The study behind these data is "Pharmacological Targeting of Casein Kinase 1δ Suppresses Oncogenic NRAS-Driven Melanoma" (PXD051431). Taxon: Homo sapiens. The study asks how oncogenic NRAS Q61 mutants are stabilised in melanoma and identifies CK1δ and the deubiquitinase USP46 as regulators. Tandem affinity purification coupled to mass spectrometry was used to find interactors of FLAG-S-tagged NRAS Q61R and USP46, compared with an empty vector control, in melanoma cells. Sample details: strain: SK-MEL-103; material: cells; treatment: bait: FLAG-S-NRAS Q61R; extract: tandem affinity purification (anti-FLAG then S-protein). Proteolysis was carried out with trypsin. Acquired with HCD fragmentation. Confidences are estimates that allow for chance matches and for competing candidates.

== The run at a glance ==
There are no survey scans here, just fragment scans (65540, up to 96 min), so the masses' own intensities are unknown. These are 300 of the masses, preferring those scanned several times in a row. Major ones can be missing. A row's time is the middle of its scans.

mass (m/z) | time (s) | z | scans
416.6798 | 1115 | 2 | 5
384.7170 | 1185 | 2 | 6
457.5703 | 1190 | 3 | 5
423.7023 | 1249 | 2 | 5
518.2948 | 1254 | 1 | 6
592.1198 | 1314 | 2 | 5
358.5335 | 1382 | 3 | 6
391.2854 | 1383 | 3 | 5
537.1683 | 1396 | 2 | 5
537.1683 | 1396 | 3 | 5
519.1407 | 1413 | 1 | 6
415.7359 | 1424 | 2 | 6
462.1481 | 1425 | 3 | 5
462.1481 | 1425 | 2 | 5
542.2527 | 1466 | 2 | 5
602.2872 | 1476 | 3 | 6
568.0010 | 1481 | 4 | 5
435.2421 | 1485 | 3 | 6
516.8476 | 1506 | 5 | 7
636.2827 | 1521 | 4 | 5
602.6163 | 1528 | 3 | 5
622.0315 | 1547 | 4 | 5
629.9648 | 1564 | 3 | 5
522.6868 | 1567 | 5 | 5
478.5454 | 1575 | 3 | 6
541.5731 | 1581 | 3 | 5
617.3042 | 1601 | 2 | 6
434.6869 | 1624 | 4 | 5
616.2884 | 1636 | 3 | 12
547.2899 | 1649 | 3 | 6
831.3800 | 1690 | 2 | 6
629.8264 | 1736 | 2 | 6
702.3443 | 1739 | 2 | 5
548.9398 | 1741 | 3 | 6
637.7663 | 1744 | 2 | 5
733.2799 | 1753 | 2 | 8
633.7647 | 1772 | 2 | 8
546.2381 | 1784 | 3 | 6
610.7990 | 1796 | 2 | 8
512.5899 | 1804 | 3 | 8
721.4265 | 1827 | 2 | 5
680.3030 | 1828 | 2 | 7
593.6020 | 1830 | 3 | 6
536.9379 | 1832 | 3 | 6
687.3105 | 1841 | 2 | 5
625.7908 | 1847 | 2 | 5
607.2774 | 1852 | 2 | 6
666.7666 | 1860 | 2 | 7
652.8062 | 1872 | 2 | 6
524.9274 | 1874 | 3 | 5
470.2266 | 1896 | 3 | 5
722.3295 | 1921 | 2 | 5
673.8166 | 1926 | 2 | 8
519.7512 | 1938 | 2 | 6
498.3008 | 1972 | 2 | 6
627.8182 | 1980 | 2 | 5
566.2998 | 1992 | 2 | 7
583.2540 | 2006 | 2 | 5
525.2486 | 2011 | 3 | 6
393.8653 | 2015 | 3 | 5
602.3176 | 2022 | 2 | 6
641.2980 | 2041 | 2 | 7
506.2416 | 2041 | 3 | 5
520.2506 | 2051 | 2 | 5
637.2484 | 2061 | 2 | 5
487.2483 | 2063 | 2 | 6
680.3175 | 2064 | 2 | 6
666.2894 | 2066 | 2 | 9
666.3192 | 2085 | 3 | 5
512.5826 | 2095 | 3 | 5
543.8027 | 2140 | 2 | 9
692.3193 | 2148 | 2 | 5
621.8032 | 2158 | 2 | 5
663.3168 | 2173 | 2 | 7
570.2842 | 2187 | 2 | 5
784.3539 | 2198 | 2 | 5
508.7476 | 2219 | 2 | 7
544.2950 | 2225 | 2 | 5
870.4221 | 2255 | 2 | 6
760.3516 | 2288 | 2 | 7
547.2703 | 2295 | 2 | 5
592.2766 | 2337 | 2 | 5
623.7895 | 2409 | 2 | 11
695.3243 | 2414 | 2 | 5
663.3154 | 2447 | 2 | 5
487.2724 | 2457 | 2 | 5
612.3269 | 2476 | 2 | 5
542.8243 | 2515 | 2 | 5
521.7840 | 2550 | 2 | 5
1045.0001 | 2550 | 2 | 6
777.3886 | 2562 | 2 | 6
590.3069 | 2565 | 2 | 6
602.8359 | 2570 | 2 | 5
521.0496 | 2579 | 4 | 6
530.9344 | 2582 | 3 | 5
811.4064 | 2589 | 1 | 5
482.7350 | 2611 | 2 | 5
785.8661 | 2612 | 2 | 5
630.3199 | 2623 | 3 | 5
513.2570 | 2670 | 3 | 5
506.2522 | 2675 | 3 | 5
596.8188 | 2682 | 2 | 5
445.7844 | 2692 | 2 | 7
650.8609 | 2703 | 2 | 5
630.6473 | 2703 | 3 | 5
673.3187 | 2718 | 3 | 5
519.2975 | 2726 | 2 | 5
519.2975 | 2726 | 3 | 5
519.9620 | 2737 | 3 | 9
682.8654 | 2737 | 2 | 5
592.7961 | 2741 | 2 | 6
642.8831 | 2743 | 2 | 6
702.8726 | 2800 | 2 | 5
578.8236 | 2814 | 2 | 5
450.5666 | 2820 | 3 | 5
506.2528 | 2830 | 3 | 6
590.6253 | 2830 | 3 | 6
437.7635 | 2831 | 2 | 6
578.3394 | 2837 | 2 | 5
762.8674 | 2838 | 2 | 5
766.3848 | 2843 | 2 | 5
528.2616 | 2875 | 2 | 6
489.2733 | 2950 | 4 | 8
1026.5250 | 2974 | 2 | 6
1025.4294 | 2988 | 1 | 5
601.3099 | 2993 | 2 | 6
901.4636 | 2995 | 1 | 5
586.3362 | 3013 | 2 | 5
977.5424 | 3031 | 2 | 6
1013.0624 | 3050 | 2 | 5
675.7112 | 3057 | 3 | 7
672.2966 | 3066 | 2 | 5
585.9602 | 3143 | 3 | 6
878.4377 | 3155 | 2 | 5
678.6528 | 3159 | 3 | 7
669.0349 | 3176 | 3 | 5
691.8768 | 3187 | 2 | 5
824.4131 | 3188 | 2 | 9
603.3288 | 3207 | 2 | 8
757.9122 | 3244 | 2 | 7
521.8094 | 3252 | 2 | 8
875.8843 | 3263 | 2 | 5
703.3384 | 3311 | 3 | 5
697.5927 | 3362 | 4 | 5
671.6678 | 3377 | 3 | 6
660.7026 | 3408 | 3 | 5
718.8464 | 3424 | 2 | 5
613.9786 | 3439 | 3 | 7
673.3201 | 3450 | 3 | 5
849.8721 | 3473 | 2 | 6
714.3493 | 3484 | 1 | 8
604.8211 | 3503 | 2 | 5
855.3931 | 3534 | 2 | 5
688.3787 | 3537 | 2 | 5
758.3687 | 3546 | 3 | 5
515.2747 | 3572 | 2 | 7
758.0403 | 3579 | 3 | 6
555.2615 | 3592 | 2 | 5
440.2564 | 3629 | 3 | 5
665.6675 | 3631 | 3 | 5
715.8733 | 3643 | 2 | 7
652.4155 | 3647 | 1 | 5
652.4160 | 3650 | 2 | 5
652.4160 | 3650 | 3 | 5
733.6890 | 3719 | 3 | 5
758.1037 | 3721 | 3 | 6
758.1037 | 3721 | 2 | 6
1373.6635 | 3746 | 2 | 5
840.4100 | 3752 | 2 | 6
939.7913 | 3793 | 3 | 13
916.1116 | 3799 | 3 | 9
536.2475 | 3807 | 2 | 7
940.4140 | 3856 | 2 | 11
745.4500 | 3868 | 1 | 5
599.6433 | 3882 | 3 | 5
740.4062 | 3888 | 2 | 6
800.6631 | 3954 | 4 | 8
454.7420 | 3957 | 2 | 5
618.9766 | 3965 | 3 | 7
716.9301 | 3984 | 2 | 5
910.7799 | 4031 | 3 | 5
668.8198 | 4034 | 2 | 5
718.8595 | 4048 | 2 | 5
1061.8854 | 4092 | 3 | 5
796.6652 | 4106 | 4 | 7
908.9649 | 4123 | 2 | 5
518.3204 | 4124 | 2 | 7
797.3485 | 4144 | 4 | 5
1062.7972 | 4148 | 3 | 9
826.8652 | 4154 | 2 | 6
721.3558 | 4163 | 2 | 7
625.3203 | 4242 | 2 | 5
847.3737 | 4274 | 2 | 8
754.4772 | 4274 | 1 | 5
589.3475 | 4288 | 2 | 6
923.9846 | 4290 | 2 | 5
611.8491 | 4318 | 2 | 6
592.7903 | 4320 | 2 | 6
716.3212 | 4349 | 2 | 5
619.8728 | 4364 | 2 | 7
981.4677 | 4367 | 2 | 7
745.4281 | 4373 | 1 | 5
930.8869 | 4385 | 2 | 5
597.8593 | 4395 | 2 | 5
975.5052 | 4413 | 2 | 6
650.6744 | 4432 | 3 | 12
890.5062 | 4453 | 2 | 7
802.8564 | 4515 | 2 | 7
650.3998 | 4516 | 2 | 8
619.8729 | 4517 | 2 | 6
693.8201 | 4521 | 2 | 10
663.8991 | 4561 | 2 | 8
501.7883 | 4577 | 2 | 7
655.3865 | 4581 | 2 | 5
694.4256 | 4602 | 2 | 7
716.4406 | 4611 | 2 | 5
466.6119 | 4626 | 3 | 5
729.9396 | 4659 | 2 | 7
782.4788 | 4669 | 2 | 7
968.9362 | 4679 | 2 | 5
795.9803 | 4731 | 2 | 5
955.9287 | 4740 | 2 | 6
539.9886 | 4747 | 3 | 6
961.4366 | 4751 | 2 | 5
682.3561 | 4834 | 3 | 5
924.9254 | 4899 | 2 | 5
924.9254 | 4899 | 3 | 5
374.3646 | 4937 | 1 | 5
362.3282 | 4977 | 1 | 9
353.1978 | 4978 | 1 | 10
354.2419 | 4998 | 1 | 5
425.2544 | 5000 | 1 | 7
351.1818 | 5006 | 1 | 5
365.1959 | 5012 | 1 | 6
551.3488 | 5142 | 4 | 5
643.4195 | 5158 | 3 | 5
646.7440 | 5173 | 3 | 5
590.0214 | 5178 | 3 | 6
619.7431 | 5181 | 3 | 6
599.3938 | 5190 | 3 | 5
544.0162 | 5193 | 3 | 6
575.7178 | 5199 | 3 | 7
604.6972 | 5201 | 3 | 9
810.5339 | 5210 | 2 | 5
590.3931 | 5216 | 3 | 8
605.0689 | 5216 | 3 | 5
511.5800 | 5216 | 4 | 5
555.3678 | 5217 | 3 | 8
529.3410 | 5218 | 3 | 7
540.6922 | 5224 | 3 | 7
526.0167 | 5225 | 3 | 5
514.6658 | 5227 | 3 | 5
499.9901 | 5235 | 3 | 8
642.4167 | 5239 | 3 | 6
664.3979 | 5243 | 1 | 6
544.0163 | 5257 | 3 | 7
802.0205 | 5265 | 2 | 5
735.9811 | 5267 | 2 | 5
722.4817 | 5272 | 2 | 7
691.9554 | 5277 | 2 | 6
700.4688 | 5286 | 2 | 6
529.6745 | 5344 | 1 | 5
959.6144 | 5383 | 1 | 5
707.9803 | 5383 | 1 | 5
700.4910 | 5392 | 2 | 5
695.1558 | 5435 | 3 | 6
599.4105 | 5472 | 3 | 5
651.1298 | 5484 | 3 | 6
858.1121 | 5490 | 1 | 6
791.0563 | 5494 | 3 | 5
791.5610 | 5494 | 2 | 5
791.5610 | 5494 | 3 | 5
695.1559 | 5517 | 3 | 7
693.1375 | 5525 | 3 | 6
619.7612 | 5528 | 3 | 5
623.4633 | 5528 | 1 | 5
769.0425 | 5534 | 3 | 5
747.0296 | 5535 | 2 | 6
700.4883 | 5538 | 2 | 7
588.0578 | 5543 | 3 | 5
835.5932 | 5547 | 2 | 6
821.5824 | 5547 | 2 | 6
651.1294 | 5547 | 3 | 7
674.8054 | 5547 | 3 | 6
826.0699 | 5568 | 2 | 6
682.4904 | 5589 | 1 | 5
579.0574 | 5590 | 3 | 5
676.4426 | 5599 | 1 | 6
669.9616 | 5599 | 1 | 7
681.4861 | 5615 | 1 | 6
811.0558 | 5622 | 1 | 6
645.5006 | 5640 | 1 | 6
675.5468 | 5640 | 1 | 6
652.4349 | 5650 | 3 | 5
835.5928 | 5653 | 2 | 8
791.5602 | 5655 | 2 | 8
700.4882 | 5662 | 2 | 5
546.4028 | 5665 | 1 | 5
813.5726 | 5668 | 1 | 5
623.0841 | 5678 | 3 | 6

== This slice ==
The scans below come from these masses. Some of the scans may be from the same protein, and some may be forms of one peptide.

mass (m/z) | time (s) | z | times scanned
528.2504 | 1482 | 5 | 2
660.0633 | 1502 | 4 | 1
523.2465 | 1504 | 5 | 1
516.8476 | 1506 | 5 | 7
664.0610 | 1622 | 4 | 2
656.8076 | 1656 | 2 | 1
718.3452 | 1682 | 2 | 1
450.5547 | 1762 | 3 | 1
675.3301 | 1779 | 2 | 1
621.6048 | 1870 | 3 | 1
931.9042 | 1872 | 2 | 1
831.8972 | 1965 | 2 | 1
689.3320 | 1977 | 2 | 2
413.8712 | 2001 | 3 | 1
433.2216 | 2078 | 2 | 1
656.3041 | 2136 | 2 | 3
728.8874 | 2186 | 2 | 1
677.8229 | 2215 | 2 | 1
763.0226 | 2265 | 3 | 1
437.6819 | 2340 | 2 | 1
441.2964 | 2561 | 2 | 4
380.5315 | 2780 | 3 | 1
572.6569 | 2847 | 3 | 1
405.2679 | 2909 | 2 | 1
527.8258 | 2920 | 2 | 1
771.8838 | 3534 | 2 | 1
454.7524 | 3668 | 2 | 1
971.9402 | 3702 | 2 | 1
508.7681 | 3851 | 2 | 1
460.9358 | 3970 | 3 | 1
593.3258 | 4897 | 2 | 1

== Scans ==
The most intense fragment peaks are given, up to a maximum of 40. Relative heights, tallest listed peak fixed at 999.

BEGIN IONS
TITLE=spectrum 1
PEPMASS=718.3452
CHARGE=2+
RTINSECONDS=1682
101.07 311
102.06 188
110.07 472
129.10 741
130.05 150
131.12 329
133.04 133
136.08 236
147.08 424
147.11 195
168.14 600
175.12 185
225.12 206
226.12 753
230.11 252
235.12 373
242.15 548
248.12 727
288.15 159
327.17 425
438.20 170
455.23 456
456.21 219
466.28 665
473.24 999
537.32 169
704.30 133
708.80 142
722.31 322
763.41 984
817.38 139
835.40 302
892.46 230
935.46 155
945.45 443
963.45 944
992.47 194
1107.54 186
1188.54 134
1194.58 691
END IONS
Top candidate: HPASEAEIQPQTQ, confident, 99%
Source protein: Inactive tyrosine-protein kinase 7 (PTK7, Q13308)
Fragment ions:
147.08  y1 +Q
248.12  y2 +T
473.24  y4 +PQ
235.12  b2 +HP
722.31  b7
835.40  b8 +I
963.45  b9 +Q
130.05  y1-NH3
230.11  y2-H2O
455.23  y4-H2O
456.21  y4-NH3
288.15  b3-H2O
704.30  b7-H2O
945.45  b9-H2O
935.46  a9
226.12  int QP
242.15  int IQ
327.17  int PQT
101.07  imm. Q
102.06  imm. E
110.07  imm. H

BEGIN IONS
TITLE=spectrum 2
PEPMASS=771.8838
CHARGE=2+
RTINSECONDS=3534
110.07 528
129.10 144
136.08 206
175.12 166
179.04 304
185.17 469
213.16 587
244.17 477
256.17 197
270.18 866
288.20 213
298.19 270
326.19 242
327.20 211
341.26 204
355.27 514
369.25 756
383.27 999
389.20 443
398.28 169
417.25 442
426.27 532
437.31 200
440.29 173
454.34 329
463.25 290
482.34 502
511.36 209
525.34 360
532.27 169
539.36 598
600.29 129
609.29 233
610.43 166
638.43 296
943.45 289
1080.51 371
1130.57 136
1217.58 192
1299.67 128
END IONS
Top candidate: IWYHTFYN[Deamidated]ELR, fairly confident, 90%
Source protein: Beta-actin-like protein 2 (ACTBL2, Q562R1)
Fragment ions:
175.12  y1 +R
288.20  y2 +L
417.25  y3 +E
532.27  y4 +N[Deamidated]
943.45  y7 +TFY
1080.51  y8 +H
600.29  b4
110.07  imm. H
136.08  imm. Y

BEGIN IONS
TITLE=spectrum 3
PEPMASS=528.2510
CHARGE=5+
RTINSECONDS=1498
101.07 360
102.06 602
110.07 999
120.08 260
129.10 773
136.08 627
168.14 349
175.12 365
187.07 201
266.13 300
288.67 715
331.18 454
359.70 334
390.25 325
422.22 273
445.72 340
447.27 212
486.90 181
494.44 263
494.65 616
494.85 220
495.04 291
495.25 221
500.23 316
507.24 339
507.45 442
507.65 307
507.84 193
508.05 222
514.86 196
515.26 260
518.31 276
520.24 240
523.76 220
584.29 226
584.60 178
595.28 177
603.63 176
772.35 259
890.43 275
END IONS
Top candidate: HQGVMVGM[Carbamidomethyl]GQKDC[Carbamidomethyl]YVGDEAQSKR, doubtful, 15%; HQGVM[Carbamidomethyl]VGMGQKDC[Carbamidomethyl]YVGDEAQSKR, doubtful, 10%; HQGVMVGMGQK[Carbamidomethyl]DC[Carbamidomethyl]YVGDEAQSKR, doubtful, 10%
The doubt is over which residue is modified.
Source protein: Beta-actin-like protein 2 (ACTBL2, Q562R1), if the peptide is right
Fragment ions, taking the likeliest candidate:
175.12  y1 +R
390.25  y3 +SK
518.31  y4 +Q
359.70  y6²⁺ +EA
890.43  y8 +GD
445.72  y8²⁺
495.25  y9²⁺ +V
772.35  y20³⁺
266.13  b2 +HQ
422.22  b4 +GV
101.07  imm. Q
102.06  imm. E
110.07  imm. H
136.08  imm. Y

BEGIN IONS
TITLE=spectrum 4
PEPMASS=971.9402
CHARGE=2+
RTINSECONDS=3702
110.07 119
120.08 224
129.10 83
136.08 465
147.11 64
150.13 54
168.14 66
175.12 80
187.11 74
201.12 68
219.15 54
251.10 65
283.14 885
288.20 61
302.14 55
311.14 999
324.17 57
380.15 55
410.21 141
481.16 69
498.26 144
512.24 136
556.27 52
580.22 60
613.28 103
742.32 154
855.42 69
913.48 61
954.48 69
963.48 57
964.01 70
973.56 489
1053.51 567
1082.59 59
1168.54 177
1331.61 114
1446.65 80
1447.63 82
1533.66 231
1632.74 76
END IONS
Top candidate: YFVSDYDPTIEDSYTK, confident, 99%
Source protein: Ras-related protein R-Ras (RRAS, P10301)
Fragment ions:
147.11  y1 +K
498.26  y4 +SYT
613.28  y5 +D
742.32  y6 +E
855.42  y7 +I
1053.51  y9 +PT
1168.54  y10 +D
1331.61  y11 +Y
1446.65  y12 +D
1533.66  y13 +S
1632.74  y14 +V
311.14  b2 +YF
410.21  b3 +V
129.10  y1-H2O
283.14  a2
187.11  int VS
251.10  int SY
481.16  int SDYD
556.27  int PTIED
120.08  imm. F
136.08  imm. Y

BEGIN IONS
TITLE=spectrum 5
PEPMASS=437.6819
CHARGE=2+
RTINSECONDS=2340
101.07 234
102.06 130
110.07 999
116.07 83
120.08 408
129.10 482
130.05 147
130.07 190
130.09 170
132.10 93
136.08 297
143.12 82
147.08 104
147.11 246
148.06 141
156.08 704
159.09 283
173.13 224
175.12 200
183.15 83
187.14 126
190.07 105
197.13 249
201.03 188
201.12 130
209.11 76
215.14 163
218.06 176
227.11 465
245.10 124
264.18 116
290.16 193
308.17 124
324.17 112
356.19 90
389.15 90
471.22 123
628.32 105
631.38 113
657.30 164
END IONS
Top candidate: GC[Carbamidomethyl]WDSIH, fairly confident, 95%
Source protein: F-actin-capping protein subunit beta (CAPZB, P47756)
Fragment ions:
156.08  y1 +H
356.19  y3 +SI
471.22  y4 +D
657.30  y5 +W
218.06  b2 +GC[Carbamidomethyl]
190.07  a2
389.15  int WDS
110.07  imm. H
159.09  imm. W

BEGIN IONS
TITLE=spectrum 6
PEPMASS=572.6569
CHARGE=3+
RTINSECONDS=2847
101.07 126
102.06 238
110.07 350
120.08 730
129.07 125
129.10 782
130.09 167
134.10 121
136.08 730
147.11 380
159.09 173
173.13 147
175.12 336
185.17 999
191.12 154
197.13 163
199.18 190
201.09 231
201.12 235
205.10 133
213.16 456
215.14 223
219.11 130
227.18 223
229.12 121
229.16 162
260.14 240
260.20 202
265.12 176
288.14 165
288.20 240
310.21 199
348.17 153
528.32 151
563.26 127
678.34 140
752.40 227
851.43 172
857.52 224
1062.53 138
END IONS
Top candidate: LVEALKENDTLTEIK, fairly confident, 85%
Source protein: Tropomodulin-2 (TMOD2, Q9NZR1)
Fragment ions:
147.11  y1 +K
260.20  y2 +I
1062.53  y9
752.40  y13²⁺
213.16  b2 +LV
129.10  y1-H2O
130.09  y1-NH3
185.17  a2
102.06  imm. E

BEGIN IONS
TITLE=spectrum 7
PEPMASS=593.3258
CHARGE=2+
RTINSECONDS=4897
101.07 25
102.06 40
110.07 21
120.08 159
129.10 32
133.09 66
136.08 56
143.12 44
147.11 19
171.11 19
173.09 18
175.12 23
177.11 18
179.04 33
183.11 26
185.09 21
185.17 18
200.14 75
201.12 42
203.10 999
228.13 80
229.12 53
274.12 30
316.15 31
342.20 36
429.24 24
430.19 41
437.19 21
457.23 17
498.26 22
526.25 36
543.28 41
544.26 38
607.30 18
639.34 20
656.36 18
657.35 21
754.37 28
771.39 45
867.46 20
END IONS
Top candidate: NLSDLIDLVPS, confident, 99%
Source protein: F-actin-capping protein subunit beta (CAPZB, P47756)
Fragment ions:
203.10  y2 +PS
228.13  b2 +NL
430.19  b4 +SD
543.28  b5 +L
656.36  b6 +I
771.39  b7 +D
185.09  y2-H2O
526.25  b5-NH3
639.34  b6-NH3
754.37  b7-NH3
867.46  b8-NH3
200.14  a2
183.11  int LS-H2O
201.12  int LS
229.12  int DL
316.15  int LSD
342.20  int DLI
429.24  int LSDL
457.23  int DLID

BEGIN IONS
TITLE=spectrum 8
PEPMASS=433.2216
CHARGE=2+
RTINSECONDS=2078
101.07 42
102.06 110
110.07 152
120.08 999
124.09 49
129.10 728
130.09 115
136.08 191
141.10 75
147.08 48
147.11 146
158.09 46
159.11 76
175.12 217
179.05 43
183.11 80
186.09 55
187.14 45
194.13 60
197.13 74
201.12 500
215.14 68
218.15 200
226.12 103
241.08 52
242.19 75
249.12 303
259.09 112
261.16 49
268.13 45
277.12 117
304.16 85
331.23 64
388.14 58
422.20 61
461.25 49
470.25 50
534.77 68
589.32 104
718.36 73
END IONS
Top candidate: EFEELAK, fairly confident, 90%
Source protein: G-protein coupled receptor-associated sorting protein 2 (GPRASP2, Q96D09)
Fragment ions:
147.11  y1 +K
218.15  y2 +A
331.23  y3 +L
589.32  y5 +EE
277.12  b2 +EF
129.10  y1-H2O
130.09  y1-NH3
201.12  y2-NH3
102.06  a1
249.12  a2
241.08  int EE-H2O
259.09  int EE
120.08  imm. F

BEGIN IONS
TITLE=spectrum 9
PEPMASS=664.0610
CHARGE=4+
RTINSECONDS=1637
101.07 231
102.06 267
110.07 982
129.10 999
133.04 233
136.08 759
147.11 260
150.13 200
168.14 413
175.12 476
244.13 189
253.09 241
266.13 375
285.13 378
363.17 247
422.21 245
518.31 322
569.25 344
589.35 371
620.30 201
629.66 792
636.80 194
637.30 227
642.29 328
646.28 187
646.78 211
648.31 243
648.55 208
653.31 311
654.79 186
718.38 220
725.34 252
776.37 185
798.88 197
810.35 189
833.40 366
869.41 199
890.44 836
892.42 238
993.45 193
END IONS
Top candidate: HQGVM[Oxidation]VGMGQK[Carbamidomethyl]DC[Carbamidomethyl]YVGDEAQSKR, doubtful, 30%; HQGVM[Oxidation]VGM[Carbamidomethyl]GQKDC[Carbamidomethyl]YVGDEAQSKR, doubtful, 25%; HQGVM[Oxidation]VGMGQKD[Carbamidomethyl]C[Carbamidomethyl]YVGDEAQSKR, doubtful, 10%
The doubt is over which residue is modified.
Source protein: Beta-actin-like protein 2 (ACTBL2, Q562R1), if the peptide is right
Fragment ions, taking the likeliest candidate:
175.12  y1 +R
518.31  y4 +QSK
589.35  y5 +A
718.38  y6 +E
833.40  y7 +D
890.44  y8 +G
993.45  y17²⁺
266.13  b2 +HQ
422.21  b4 +GV
569.25  b5 +M[Oxidation]
285.13  b5²⁺
725.34  b7 +VG
363.17  b7²⁺
101.07  imm. Q
102.06  imm. E
110.07  imm. H
133.04  imm. C(cam)
136.08  imm. Y

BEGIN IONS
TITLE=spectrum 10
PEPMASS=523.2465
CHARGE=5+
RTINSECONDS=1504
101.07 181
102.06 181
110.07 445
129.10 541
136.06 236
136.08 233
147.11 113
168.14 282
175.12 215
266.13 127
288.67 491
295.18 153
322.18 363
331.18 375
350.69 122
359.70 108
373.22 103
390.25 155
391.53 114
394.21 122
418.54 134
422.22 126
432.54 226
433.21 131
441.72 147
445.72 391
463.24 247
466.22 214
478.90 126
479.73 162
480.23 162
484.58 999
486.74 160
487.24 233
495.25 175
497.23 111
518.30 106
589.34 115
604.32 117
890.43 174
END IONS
Top candidate: HQGVM[Oxidation]VGM[Oxidation]GQKDC[Carbamidomethyl]YVGDEAQSKR, fairly confident, 90%
Source protein: Beta-actin-like protein 2 (ACTBL2, Q562R1)
Fragment ions:
175.12  y1 +R
390.25  y3 +SK
518.30  y4 +Q
589.34  y5 +A
295.18  y5²⁺
359.70  y6²⁺ +E
890.43  y8 +GD
445.72  y8²⁺
495.25  y9²⁺ +V
266.13  b2 +HQ
422.22  b4 +GV
373.22  y3-NH3
350.69  y6-H2O²⁺
486.74  y9-NH3²⁺
604.32  b6-CH4SO
101.07  imm. Q
102.06  imm. E
110.07  imm. H
136.08  imm. Y

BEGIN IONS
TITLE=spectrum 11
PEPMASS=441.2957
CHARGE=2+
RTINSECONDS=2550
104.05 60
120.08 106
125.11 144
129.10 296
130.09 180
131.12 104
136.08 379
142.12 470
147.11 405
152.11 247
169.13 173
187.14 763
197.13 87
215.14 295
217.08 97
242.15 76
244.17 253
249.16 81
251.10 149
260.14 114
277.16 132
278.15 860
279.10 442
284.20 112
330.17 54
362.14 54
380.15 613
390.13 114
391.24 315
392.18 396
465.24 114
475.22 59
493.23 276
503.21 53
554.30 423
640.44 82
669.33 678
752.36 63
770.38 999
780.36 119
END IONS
Top candidate: IQAVLLPK, doubtful, 35%
Source protein: Histone H2A type 1-B/E (H2AC4, P04908) (or a close relative), if the peptide is right
Fragment ions:
147.11  y1 +K
244.17  y2 +P
640.44  y6
242.15  b2 +IQ
129.10  y1-H2O
130.09  y1-NH3

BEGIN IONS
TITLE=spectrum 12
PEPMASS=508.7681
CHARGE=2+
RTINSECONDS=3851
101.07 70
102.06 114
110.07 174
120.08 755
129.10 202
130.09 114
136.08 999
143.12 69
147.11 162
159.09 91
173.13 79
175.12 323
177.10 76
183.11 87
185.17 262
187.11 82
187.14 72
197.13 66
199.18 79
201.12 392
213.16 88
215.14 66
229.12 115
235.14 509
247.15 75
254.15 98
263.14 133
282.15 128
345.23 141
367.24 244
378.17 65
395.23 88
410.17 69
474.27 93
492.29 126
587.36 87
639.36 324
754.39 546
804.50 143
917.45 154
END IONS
Top candidate: VYDFFIGR, confident, 99%
Source protein: Delta(14)-sterol reductase LBR (LBR, Q14739)
Fragment ions:
175.12  y1 +R
345.23  y3 +IG
492.29  y4 +F
639.36  y5 +F
754.39  y6 +D
917.45  y7 +Y
263.14  b2 +VY
378.17  b3 +D
235.14  a2
410.17  int DFF
120.08  imm. F
136.08  imm. Y

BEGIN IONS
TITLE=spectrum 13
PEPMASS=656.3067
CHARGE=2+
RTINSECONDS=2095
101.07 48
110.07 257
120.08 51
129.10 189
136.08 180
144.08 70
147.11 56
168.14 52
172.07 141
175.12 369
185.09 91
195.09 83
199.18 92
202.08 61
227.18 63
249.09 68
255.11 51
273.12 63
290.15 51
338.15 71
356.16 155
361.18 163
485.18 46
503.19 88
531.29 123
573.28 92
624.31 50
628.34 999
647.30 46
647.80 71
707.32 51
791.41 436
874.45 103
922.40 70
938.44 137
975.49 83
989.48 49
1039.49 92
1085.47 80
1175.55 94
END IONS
Top candidate: SGGSTMYPGIADR, confident, 99%
Source protein: Beta-actin-like protein 2 (ACTBL2, Q562R1)
Fragment ions:
175.12  y1 +R
290.15  y2 +D
361.18  y3 +A
531.29  y5 +GI
628.34  y6 +P
791.41  y7 +Y
202.08  b3 +SGG
273.12  y2-NH3
503.19  b6-H2O
647.30  prec-H2O²⁺
136.08  imm. Y
647.80  prec-H2O²⁺+i

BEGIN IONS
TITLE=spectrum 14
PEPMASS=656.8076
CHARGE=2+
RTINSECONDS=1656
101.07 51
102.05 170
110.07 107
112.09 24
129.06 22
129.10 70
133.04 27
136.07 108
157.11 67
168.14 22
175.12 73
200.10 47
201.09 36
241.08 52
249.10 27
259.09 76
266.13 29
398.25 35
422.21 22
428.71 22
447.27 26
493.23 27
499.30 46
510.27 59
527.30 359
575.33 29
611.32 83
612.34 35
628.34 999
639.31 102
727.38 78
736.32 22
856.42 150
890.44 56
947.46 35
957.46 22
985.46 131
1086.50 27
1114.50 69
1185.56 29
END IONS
Top candidate: C[Carbamidomethyl]YVGDEAQSKR, doubtful, 35%
Source protein: Beta-actin-like protein 2 (ACTBL2, Q562R1), if the peptide is right
Fragment ions:
175.12  y1 +R
890.44  y8
157.11  y1-H2O
133.04  a1
101.07  imm. Q
102.05  imm. E
112.09  imm. R-NH3
136.07  imm. Y

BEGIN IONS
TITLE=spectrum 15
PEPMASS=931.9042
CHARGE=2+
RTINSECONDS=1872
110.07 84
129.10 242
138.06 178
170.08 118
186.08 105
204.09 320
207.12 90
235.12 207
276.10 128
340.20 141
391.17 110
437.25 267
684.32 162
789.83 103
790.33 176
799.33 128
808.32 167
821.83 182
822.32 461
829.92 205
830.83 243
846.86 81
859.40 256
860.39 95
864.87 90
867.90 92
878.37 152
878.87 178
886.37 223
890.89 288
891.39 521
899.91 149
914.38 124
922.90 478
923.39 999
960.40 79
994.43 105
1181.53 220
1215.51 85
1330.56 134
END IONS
Top candidate: QM[Oxidation]EKDETVSDC[Carbamidomethyl]SPHIA, confident, 99%
Source protein: F-actin-capping protein subunit beta (CAPZB, P47756)
Fragment ions:
340.20  y3 +HIA
437.25  y4 +P
684.32  y6 +C[Carbamidomethyl]S
799.33  y7 +D
886.37  y8 +S
1215.51  y11 +ETV
1330.56  y12 +D
276.10  b2 +QM[Oxidation]
830.83  b14²⁺
960.40  b8-NH3
821.83  b14-H2O²⁺
822.32  b14-NH3²⁺
878.37  b15-H2O²⁺
878.87  b15-NH3²⁺
922.90  prec-H2O²⁺
923.39  prec-NH3²⁺
207.12  int PH-CO
235.12  int PH
110.07  imm. H

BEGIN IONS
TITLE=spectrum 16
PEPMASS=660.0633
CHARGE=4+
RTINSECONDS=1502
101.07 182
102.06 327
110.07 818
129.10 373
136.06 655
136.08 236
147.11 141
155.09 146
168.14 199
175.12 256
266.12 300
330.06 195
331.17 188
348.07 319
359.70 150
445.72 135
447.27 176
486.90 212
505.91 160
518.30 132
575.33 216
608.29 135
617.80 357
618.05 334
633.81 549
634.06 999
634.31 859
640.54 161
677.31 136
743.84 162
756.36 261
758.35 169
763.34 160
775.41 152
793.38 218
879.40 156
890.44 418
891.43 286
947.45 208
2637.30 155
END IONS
Top candidate: HQGVMVGMGQKDC[Carbamidomethyl]YVGDEAQSK[Carbamidomethyl]R, doubtful, 30%
Source protein: Beta-actin-like protein 2 (ACTBL2, Q562R1), if the peptide is right
Fragment ions:
175.12  y1 +R
447.27  y3 +SK[Carbamidomethyl]
575.33  y4 +Q
775.41  y6 +EA
890.44  y7 +D
445.72  y7²⁺
947.45  y8 +G
266.12  b2 +HQ
634.31  b6-H2O
879.40  b9-H2O
101.07  imm. Q
102.06  imm. E
110.07  imm. H
136.08  imm. Y

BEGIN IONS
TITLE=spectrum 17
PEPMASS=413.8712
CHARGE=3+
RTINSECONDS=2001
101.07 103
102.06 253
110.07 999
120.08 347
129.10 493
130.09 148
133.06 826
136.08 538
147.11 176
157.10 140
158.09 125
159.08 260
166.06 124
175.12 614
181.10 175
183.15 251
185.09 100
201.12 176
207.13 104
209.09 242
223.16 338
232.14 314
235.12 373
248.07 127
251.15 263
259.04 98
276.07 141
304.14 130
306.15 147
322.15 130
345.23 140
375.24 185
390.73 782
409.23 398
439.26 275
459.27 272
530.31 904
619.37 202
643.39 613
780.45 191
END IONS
Top candidate: DC[Carbamidomethyl]SPHIANIGR, confident, 99%
Source protein: F-actin-capping protein subunit beta (CAPZB, P47756)
Fragment ions:
175.12  y1 +R
232.14  y2 +G
345.23  y3 +I
459.27  y4 +N
530.31  y5 +A
643.39  y6 +I
780.45  y7 +H
390.73  y7²⁺
439.26  y8²⁺ +P
276.07  b2 +DC[Carbamidomethyl]
158.09  y1-NH3
248.07  a2
157.10  int SP-CO
185.09  int SP
207.13  int PH-CO
223.16  int HI-CO
235.12  int PH
251.15  int HI
304.14  int SPH-H2O
322.15  int SPH
110.07  imm. H

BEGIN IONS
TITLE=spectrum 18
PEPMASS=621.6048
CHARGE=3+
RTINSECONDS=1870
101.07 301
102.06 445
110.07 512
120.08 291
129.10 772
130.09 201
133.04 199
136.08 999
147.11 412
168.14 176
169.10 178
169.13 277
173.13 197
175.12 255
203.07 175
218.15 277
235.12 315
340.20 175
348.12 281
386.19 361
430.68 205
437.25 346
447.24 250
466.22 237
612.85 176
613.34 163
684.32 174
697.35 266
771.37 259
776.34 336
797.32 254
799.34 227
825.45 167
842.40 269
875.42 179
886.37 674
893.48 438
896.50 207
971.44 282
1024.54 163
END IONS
Same neutral mass as scan 15, in a different charge state and at about the same time. Shared peaks include that scan's y3, y4, y6, y7 and y8.
Top candidate: QM[Oxidation]EKDETVSDC[Carbamidomethyl]SPHIA, fairly confident, 90%
Source protein: F-actin-capping protein subunit beta (CAPZB, P47756)
Fragment ions:
340.20  y3 +HIA
437.25  y4 +P
684.32  y6 +C[Carbamidomethyl]S
799.34  y7 +D
886.37  y8 +S
430.68  b7-H2O²⁺
101.07  a1
102.06  imm. E
110.07  imm. H
133.04  imm. C(cam)

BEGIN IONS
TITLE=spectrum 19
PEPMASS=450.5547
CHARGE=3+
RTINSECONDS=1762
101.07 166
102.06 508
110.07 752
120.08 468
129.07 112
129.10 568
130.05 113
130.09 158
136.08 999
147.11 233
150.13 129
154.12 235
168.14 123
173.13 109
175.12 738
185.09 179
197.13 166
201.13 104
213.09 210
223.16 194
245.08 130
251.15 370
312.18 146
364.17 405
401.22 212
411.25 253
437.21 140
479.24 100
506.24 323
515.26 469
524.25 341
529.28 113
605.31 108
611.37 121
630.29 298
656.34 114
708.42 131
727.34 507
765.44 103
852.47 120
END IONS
Top candidate: HLGESVPDNPER, confident, 99%
Source protein: Butyrophilin subfamily 2 member A1 (BTN2A1, Q7KYR7)
Fragment ions:
175.12  y1 +R
401.22  y3 +PE
515.26  y4 +N
630.29  y5 +D
727.34  y6 +P
364.17  y6²⁺
251.15  b2 +HL
437.21  b4 +GE
524.25  b5 +S
506.24  b5-H2O
605.31  b6-H2O
223.16  a2
185.09  int PD-CO
197.13  int VP
213.09  int PD
102.06  imm. E
110.07  imm. H

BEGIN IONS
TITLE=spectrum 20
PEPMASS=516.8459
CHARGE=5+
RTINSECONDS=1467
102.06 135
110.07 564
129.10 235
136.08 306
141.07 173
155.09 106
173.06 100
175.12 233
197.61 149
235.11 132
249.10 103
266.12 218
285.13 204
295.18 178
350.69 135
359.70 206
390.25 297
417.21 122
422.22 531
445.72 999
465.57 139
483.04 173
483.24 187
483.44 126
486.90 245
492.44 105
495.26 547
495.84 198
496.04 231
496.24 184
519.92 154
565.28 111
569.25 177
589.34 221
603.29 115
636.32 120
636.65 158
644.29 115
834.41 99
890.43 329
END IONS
Compared with scan 10, the neutral mass is about 32.00 Da lighter. Shared peaks include that scan's y1, y3, y5, y5²⁺, y6²⁺, y8, y8²⁺ and y9²⁺.
Top candidate: HQGVMVGMGQKDC[Carbamidomethyl]YVGDEAQSKR, fairly confident, 90%
Source protein: Beta-actin-like protein 2 (ACTBL2, Q562R1)
Fragment ions:
175.12  y1 +R
390.25  y3 +SK
589.34  y5 +AQ
295.18  y5²⁺
359.70  y6²⁺ +E
417.21  y7²⁺ +D
890.43  y8 +G
445.72  y8²⁺
495.26  y9²⁺ +V
266.12  b2 +HQ
422.22  b4 +GV
350.69  y6-H2O²⁺
249.10  b2-NH3
173.06  int GD
102.06  imm. E
110.07  imm. H
136.08  imm. Y

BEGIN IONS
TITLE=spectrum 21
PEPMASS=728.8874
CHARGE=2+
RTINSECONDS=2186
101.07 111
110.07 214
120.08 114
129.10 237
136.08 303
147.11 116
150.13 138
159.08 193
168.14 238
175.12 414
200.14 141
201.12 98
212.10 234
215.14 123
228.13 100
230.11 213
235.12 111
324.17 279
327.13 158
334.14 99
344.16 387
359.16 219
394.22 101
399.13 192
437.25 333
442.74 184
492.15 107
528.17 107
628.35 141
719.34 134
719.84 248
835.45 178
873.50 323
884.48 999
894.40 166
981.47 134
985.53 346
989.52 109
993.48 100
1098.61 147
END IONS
Top candidate: TGAELTPHQTFVR, confident, 99%
Source protein: Dolichyl-diphosphooligosaccharide--protein glycosyltransferase subunit 2 (RPN2, P04844)
Fragment ions:
175.12  y1 +R
394.22  y6²⁺
884.48  y7 +P
442.74  y7²⁺
985.53  y8 +T
1098.61  y9 +L
159.08  b2 +TG
230.11  b3 +A
359.16  b4 +E
212.10  b3-H2O
215.14  int LT
235.12  int PH
101.07  imm. Q
110.07  imm. H
120.08  imm. F

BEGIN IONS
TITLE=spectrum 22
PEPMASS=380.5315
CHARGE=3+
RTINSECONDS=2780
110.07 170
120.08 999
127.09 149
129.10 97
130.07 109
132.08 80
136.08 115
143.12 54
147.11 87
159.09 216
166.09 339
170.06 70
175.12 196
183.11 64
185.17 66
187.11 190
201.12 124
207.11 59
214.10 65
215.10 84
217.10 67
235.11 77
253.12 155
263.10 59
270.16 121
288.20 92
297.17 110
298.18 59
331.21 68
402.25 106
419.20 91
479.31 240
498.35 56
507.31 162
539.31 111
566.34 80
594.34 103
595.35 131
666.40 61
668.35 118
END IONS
Top candidate: VWWEHAGVR, confident, 99%
Source protein: Inactive tyrosine-protein kinase 7 (PTK7, Q13308)
Fragment ions:
175.12  y1 +R
331.21  y3 +GV
402.25  y4 +A
539.31  y5 +H
270.16  y5²⁺
668.35  y6 +E
419.20  y7-NH3²⁺
110.07  imm. H
159.09  imm. W

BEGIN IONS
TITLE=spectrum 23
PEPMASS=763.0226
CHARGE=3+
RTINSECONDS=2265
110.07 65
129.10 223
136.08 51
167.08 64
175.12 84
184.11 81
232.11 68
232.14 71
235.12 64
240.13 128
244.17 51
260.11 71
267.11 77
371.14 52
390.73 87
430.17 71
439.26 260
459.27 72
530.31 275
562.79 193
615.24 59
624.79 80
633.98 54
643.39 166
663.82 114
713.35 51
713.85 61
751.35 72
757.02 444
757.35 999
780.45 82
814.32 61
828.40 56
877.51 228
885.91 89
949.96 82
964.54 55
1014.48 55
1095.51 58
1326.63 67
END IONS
Compared with scan 17, this peptide measures about 1047.45 Da heavier. Shared peaks include that scan's y1, y2, y4, y5, y6, y7, y7²⁺ and y8²⁺.
Top candidate: QMEKDETVSDC[Carbamidomethyl]SPHIANIGR, confident, 99%
Source protein: F-actin-capping protein subunit beta (CAPZB, P47756)
Fragment ions:
175.12  y1 +R
232.14  y2 +G
459.27  y4 +NI
530.31  y5 +A
643.39  y6 +I
780.45  y7 +H
390.73  y7²⁺
877.51  y8 +P
439.26  y8²⁺
964.54  y9 +S
562.79  y10²⁺ +C[Carbamidomethyl]
1326.63  y12 +SD
663.82  y12²⁺
713.35  y13²⁺ +V
828.40  y15²⁺ +ET
885.91  y16²⁺ +D
949.96  y17²⁺ +K
1014.48  y18²⁺ +E
260.11  b2 +QM
371.14  b3-H2O
615.24  b5-NH3
814.32  b14-NH3²⁺
232.11  a2
757.02  prec-H2O³⁺
757.35  prec-NH3³⁺
235.12  int PH
110.07  imm. H
713.85  y13²⁺+i

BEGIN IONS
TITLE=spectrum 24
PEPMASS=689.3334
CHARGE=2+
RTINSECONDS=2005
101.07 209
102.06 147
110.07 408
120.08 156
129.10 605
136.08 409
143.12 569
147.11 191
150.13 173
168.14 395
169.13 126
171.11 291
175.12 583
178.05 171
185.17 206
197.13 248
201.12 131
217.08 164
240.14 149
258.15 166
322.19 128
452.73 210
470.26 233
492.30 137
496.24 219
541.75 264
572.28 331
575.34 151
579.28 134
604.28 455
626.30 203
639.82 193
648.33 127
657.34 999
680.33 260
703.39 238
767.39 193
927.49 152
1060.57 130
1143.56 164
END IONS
Top candidate: GISESHQM[Oxidation]GIFR, confident, 99%
Source protein: Unconventional myosin-Va (MYO5A, Q9Y4I1)
Fragment ions:
175.12  y1 +R
322.19  y2 +F
492.30  y4 +GI
767.39  y6 +QM[Oxidation]
452.73  y7²⁺ +H
496.24  y8²⁺ +S
604.28  y10²⁺ +SE
171.11  b2 +GI
258.15  b3 +S
703.39  y6-CH4SO
1143.56  y10-CH4SO
572.28  y10-CH4SO²⁺
240.14  b3-H2O
143.12  a2
657.34  prec-CH4SO²⁺
680.33  prec-H2O²⁺
101.07  imm. Q
102.06  imm. E
110.07  imm. H
120.08  imm. F

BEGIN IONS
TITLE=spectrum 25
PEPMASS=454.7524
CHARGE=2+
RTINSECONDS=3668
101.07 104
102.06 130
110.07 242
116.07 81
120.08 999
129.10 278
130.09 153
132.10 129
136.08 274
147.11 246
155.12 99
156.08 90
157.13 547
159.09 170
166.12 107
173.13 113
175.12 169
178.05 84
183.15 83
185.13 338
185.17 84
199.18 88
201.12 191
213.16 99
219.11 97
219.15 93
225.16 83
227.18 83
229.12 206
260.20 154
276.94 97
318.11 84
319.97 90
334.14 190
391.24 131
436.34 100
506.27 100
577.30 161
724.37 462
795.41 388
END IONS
Top candidate: IAFADMLK, confident, 99%
Source protein: Tropomodulin-2 (TMOD2, Q9NZR1)
Fragment ions:
147.11  y1 +K
260.20  y2 +L
391.24  y3 +M
506.27  y4 +D
577.30  y5 +A
724.37  y6 +F
795.41  y7 +A
185.13  b2 +IA
129.10  y1-H2O
130.09  y1-NH3
157.13  a2
219.11  int AF
318.11  int ADM
334.14  int FAD
120.08  imm. F

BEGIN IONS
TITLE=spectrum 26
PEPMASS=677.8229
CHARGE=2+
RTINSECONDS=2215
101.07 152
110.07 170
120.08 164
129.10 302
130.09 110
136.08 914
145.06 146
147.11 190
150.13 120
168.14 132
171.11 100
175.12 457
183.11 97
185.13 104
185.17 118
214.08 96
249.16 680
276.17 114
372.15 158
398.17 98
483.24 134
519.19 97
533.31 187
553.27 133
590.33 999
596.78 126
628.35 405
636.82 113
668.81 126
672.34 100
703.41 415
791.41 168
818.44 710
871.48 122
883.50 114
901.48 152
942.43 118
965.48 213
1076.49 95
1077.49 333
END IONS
Top candidate: SGSGTM[Oxidation]N[Deamidated]LGGSLTR, confident, 99%
Source protein: F-actin-capping protein subunit beta (CAPZB, P47756)
Fragment ions:
175.12  y1 +R
276.17  y2 +T
533.31  y5 +GSL
590.33  y6 +G
703.41  y7 +L
818.44  y8 +N[Deamidated]
965.48  y9 +M[Oxidation]
483.24  y9²⁺
145.06  b2 +SG
901.48  y9-CH4SO
553.27  y11-H2O²⁺
596.78  y12-H2O²⁺
214.08  b3-H2O
372.15  b5-H2O
519.19  b6-H2O
668.81  prec-H2O²⁺
171.11  int LG

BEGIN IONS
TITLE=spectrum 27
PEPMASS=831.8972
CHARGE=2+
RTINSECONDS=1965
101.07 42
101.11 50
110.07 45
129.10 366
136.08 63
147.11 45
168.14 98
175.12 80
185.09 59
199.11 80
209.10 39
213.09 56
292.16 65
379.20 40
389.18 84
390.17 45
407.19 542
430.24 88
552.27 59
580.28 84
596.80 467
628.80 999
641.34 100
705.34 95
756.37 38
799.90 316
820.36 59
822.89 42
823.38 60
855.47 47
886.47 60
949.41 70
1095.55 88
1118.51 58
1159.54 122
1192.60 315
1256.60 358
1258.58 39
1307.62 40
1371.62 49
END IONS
Top candidate: KYDPPLEDGAM[Oxidation]PSAR, confident, 99%
Source protein: F-actin-capping protein subunit beta (CAPZB, P47756)
Fragment ions:
175.12  y1 +R
430.24  y4 +PSA
705.34  y7 +GAM[Oxidation]
820.36  y8 +D
949.41  y9 +E
1159.54  y11 +PL
580.28  y11²⁺
1256.60  y12 +P
628.80  y12²⁺
1371.62  y13 +D
292.16  b2 +KY
407.19  b3 +D
641.34  y7-CH4SO
756.37  y8-CH4SO
1095.55  y11-CH4SO
1192.60  y12-CH4SO
596.80  y12-CH4SO²⁺
1307.62  y13-CH4SO
389.18  b3-H2O
390.17  b3-NH3
101.11  a1
379.20  a3
799.90  prec-CH4SO²⁺
822.89  prec-H2O²⁺
823.38  prec-NH3²⁺
185.09  int PS
213.09  int DP
552.27  int PPLED
136.08  imm. Y

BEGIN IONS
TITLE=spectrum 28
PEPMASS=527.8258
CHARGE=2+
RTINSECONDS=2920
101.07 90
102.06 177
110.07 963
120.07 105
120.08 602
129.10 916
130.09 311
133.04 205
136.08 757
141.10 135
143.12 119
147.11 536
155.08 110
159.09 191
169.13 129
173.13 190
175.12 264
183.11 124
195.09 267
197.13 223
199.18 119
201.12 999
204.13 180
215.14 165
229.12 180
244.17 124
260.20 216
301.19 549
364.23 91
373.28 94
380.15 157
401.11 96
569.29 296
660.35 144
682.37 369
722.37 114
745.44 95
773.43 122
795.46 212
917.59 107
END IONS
Top candidate: HGFAGVILIK, confident, 99%
Source protein: F-actin-capping protein subunit beta (CAPZB, P47756)
Fragment ions:
147.11  y1 +K
260.20  y2 +I
373.28  y3 +L
917.59  y9
195.09  b2 +HG
569.29  b6
682.37  b7 +I
795.46  b8 +L
129.10  y1-H2O
130.09  y1-NH3
110.07  imm. H
120.08  imm. F

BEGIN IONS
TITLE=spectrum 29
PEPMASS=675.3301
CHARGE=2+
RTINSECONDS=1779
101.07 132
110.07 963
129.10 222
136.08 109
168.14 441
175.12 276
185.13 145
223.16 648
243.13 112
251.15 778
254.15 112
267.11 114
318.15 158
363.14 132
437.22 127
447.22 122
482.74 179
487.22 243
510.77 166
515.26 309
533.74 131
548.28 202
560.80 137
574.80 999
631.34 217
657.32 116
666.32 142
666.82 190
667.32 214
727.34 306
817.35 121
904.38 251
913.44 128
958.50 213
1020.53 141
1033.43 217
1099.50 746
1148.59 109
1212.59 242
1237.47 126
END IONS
The same neutral mass as scan 19, at another charge and at about the same time. Recurring here: scan 19's b2, b4, y1, y4 and y6.
Top candidate: HLGESVPDNPER, confident, 99%
Source protein: Butyrophilin subfamily 2 member A1 (BTN2A1, Q7KYR7)
Fragment ions:
175.12  y1 +R
515.26  y4 +NPE
727.34  y6 +PD
913.44  y8 +SV
1099.50  y10 +GE
1212.59  y11 +L
251.15  b2 +HL
437.22  b4 +GE
223.16  a2
666.32  prec-H2O²⁺
666.82  prec-NH3²⁺
110.07  imm. H
667.32  prec-NH3²⁺+i

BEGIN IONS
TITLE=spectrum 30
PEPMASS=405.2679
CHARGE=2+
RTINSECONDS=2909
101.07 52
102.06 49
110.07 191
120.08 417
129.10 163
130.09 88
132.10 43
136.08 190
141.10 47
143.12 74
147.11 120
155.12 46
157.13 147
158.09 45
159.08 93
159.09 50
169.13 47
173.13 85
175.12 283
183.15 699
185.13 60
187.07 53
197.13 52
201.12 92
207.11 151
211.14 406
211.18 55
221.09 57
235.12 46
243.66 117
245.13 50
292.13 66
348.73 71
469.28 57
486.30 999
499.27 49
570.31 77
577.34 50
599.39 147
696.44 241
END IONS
Top candidate: IPIPTLR, fairly confident, 95%
Source protein: Tropomodulin-2 (TMOD2, Q9NZR1)
Fragment ions:
175.12  y1 +R
486.30  y4 +PTL
243.66  y4²⁺
599.39  y5 +I
696.44  y6 +P
348.73  y6²⁺
211.14  b2 +IP
158.09  y1-NH3
469.28  y4-NH3
183.15  a2

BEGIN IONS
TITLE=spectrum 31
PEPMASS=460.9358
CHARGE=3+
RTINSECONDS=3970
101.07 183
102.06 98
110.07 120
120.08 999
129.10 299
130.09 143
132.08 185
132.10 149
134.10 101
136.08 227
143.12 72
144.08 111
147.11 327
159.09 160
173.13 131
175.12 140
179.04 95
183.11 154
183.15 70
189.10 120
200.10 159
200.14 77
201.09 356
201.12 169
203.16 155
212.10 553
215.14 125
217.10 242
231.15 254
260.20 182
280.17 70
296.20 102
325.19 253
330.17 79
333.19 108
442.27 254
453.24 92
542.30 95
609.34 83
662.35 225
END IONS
Top candidate: VTIAQGGVLPNIQA, tentative, 60%
Source protein: Histone H2A type 1-B/E (H2AC4, P04908) (or a close relative), if the peptide is right
Fragment ions:
542.30  y5
201.12  b2 +VT
200.10  y2-H2O
201.09  y2-NH3
183.11  b2-H2O
296.20  b3-H2O
609.34  b7-H2O
173.13  a2
101.07  imm. Q

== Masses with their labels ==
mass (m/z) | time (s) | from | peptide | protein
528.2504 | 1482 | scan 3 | HQGVMVGM[Carbamidomethyl]GQKDC[Carbamidomethyl]YVGDEAQSKR (only a guess) | ACTBL2, if the peptide is right
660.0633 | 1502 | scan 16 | HQGVMVGMGQKDC[Carbamidomethyl]YVGDEAQSK[Carbamidomethyl]R (only a guess) | ACTBL2, if the peptide is right
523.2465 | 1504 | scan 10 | HQGVM[Oxidation]VGM[Oxidation]GQKDC[Carbamidomethyl]YVGDEAQSKR | ACTBL2
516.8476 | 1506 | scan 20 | HQGVMVGMGQKDC[Carbamidomethyl]YVGDEAQSKR | ACTBL2
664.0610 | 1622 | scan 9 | HQGVM[Oxidation]VGMGQK[Carbamidomethyl]DC[Carbamidomethyl]YVGDEAQSKR (only a guess) | ACTBL2, if the peptide is right
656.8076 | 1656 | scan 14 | C[Carbamidomethyl]YVGDEAQSKR (only a guess) | ACTBL2, if the peptide is right
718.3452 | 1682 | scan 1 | HPASEAEIQPQTQ | PTK7
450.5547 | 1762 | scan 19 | HLGESVPDNPER | BTN2A1
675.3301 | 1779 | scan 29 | HLGESVPDNPER | BTN2A1
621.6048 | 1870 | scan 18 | QM[Oxidation]EKDETVSDC[Carbamidomethyl]SPHIA | CAPZB
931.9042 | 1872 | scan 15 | QM[Oxidation]EKDETVSDC[Carbamidomethyl]SPHIA | CAPZB
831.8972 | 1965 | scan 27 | KYDPPLEDGAM[Oxidation]PSAR | CAPZB
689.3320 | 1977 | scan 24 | GISESHQM[Oxidation]GIFR | MYO5A
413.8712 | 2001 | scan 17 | DC[Carbamidomethyl]SPHIANIGR | CAPZB
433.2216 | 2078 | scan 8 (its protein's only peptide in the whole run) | EFEELAK | GPRASP2 (rests on one peptide)
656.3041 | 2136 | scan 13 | SGGSTMYPGIADR | ACTBL2
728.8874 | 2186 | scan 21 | TGAELTPHQTFVR | RPN2
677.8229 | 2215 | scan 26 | SGSGTM[Oxidation]N[Deamidated]LGGSLTR | CAPZB
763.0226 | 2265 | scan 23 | QMEKDETVSDC[Carbamidomethyl]SPHIANIGR | CAPZB
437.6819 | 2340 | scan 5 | GC[Carbamidomethyl]WDSIH | CAPZB
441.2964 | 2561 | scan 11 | IQAVLLPK (only a guess) | H2AC4 (or a close relative), if the peptide is right
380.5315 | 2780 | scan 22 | VWWEHAGVR | PTK7
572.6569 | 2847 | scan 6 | LVEALKENDTLTEIK | TMOD2
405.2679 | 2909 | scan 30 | IPIPTLR | TMOD2
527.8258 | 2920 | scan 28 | HGFAGVILIK | CAPZB
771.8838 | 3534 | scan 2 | IWYHTFYN[Deamidated]ELR | ACTBL2
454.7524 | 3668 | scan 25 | IAFADMLK | TMOD2
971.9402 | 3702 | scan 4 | YFVSDYDPTIEDSYTK | RRAS
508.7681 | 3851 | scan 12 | VYDFFIGR | LBR
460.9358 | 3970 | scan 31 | VTIAQGGVLPNIQA (uncertain) | H2AC4 (or a close relative), if the peptide is right
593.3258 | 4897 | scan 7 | NLSDLIDLVPS | CAPZB

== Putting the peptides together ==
- Scans 1 and 22: 2 peptides of Inactive tyrosine-protein kinase 7 (PTK7, Q13308). These scans cover residues 133-145 and 354-362 of its 1070 residues.
- Scans 2, 10, 13 and 20: 3 peptides of Beta-actin-like protein 2 (ACTBL2, Q562R1). These scans cover residues 41-63, 86-96 and 301-313 of its 376 residues. Scans 3, 9, 14 and 16 may belong here too.
- Scans 5, 7, 15, 17, 18, 23, 26, 27 and 28: 8 peptides of F-actin-capping protein subunit beta (CAPZB, P47756). These scans cover residues 24-34, 78-92, 126-135, 146-152 and 182-215 of its 272 residues.
- Scans 6, 25 and 30: 3 peptides of Tropomodulin-2 (TMOD2, Q9NZR1). These scans cover residues 210-216, 244-251 and 274-288 of its 351 residues.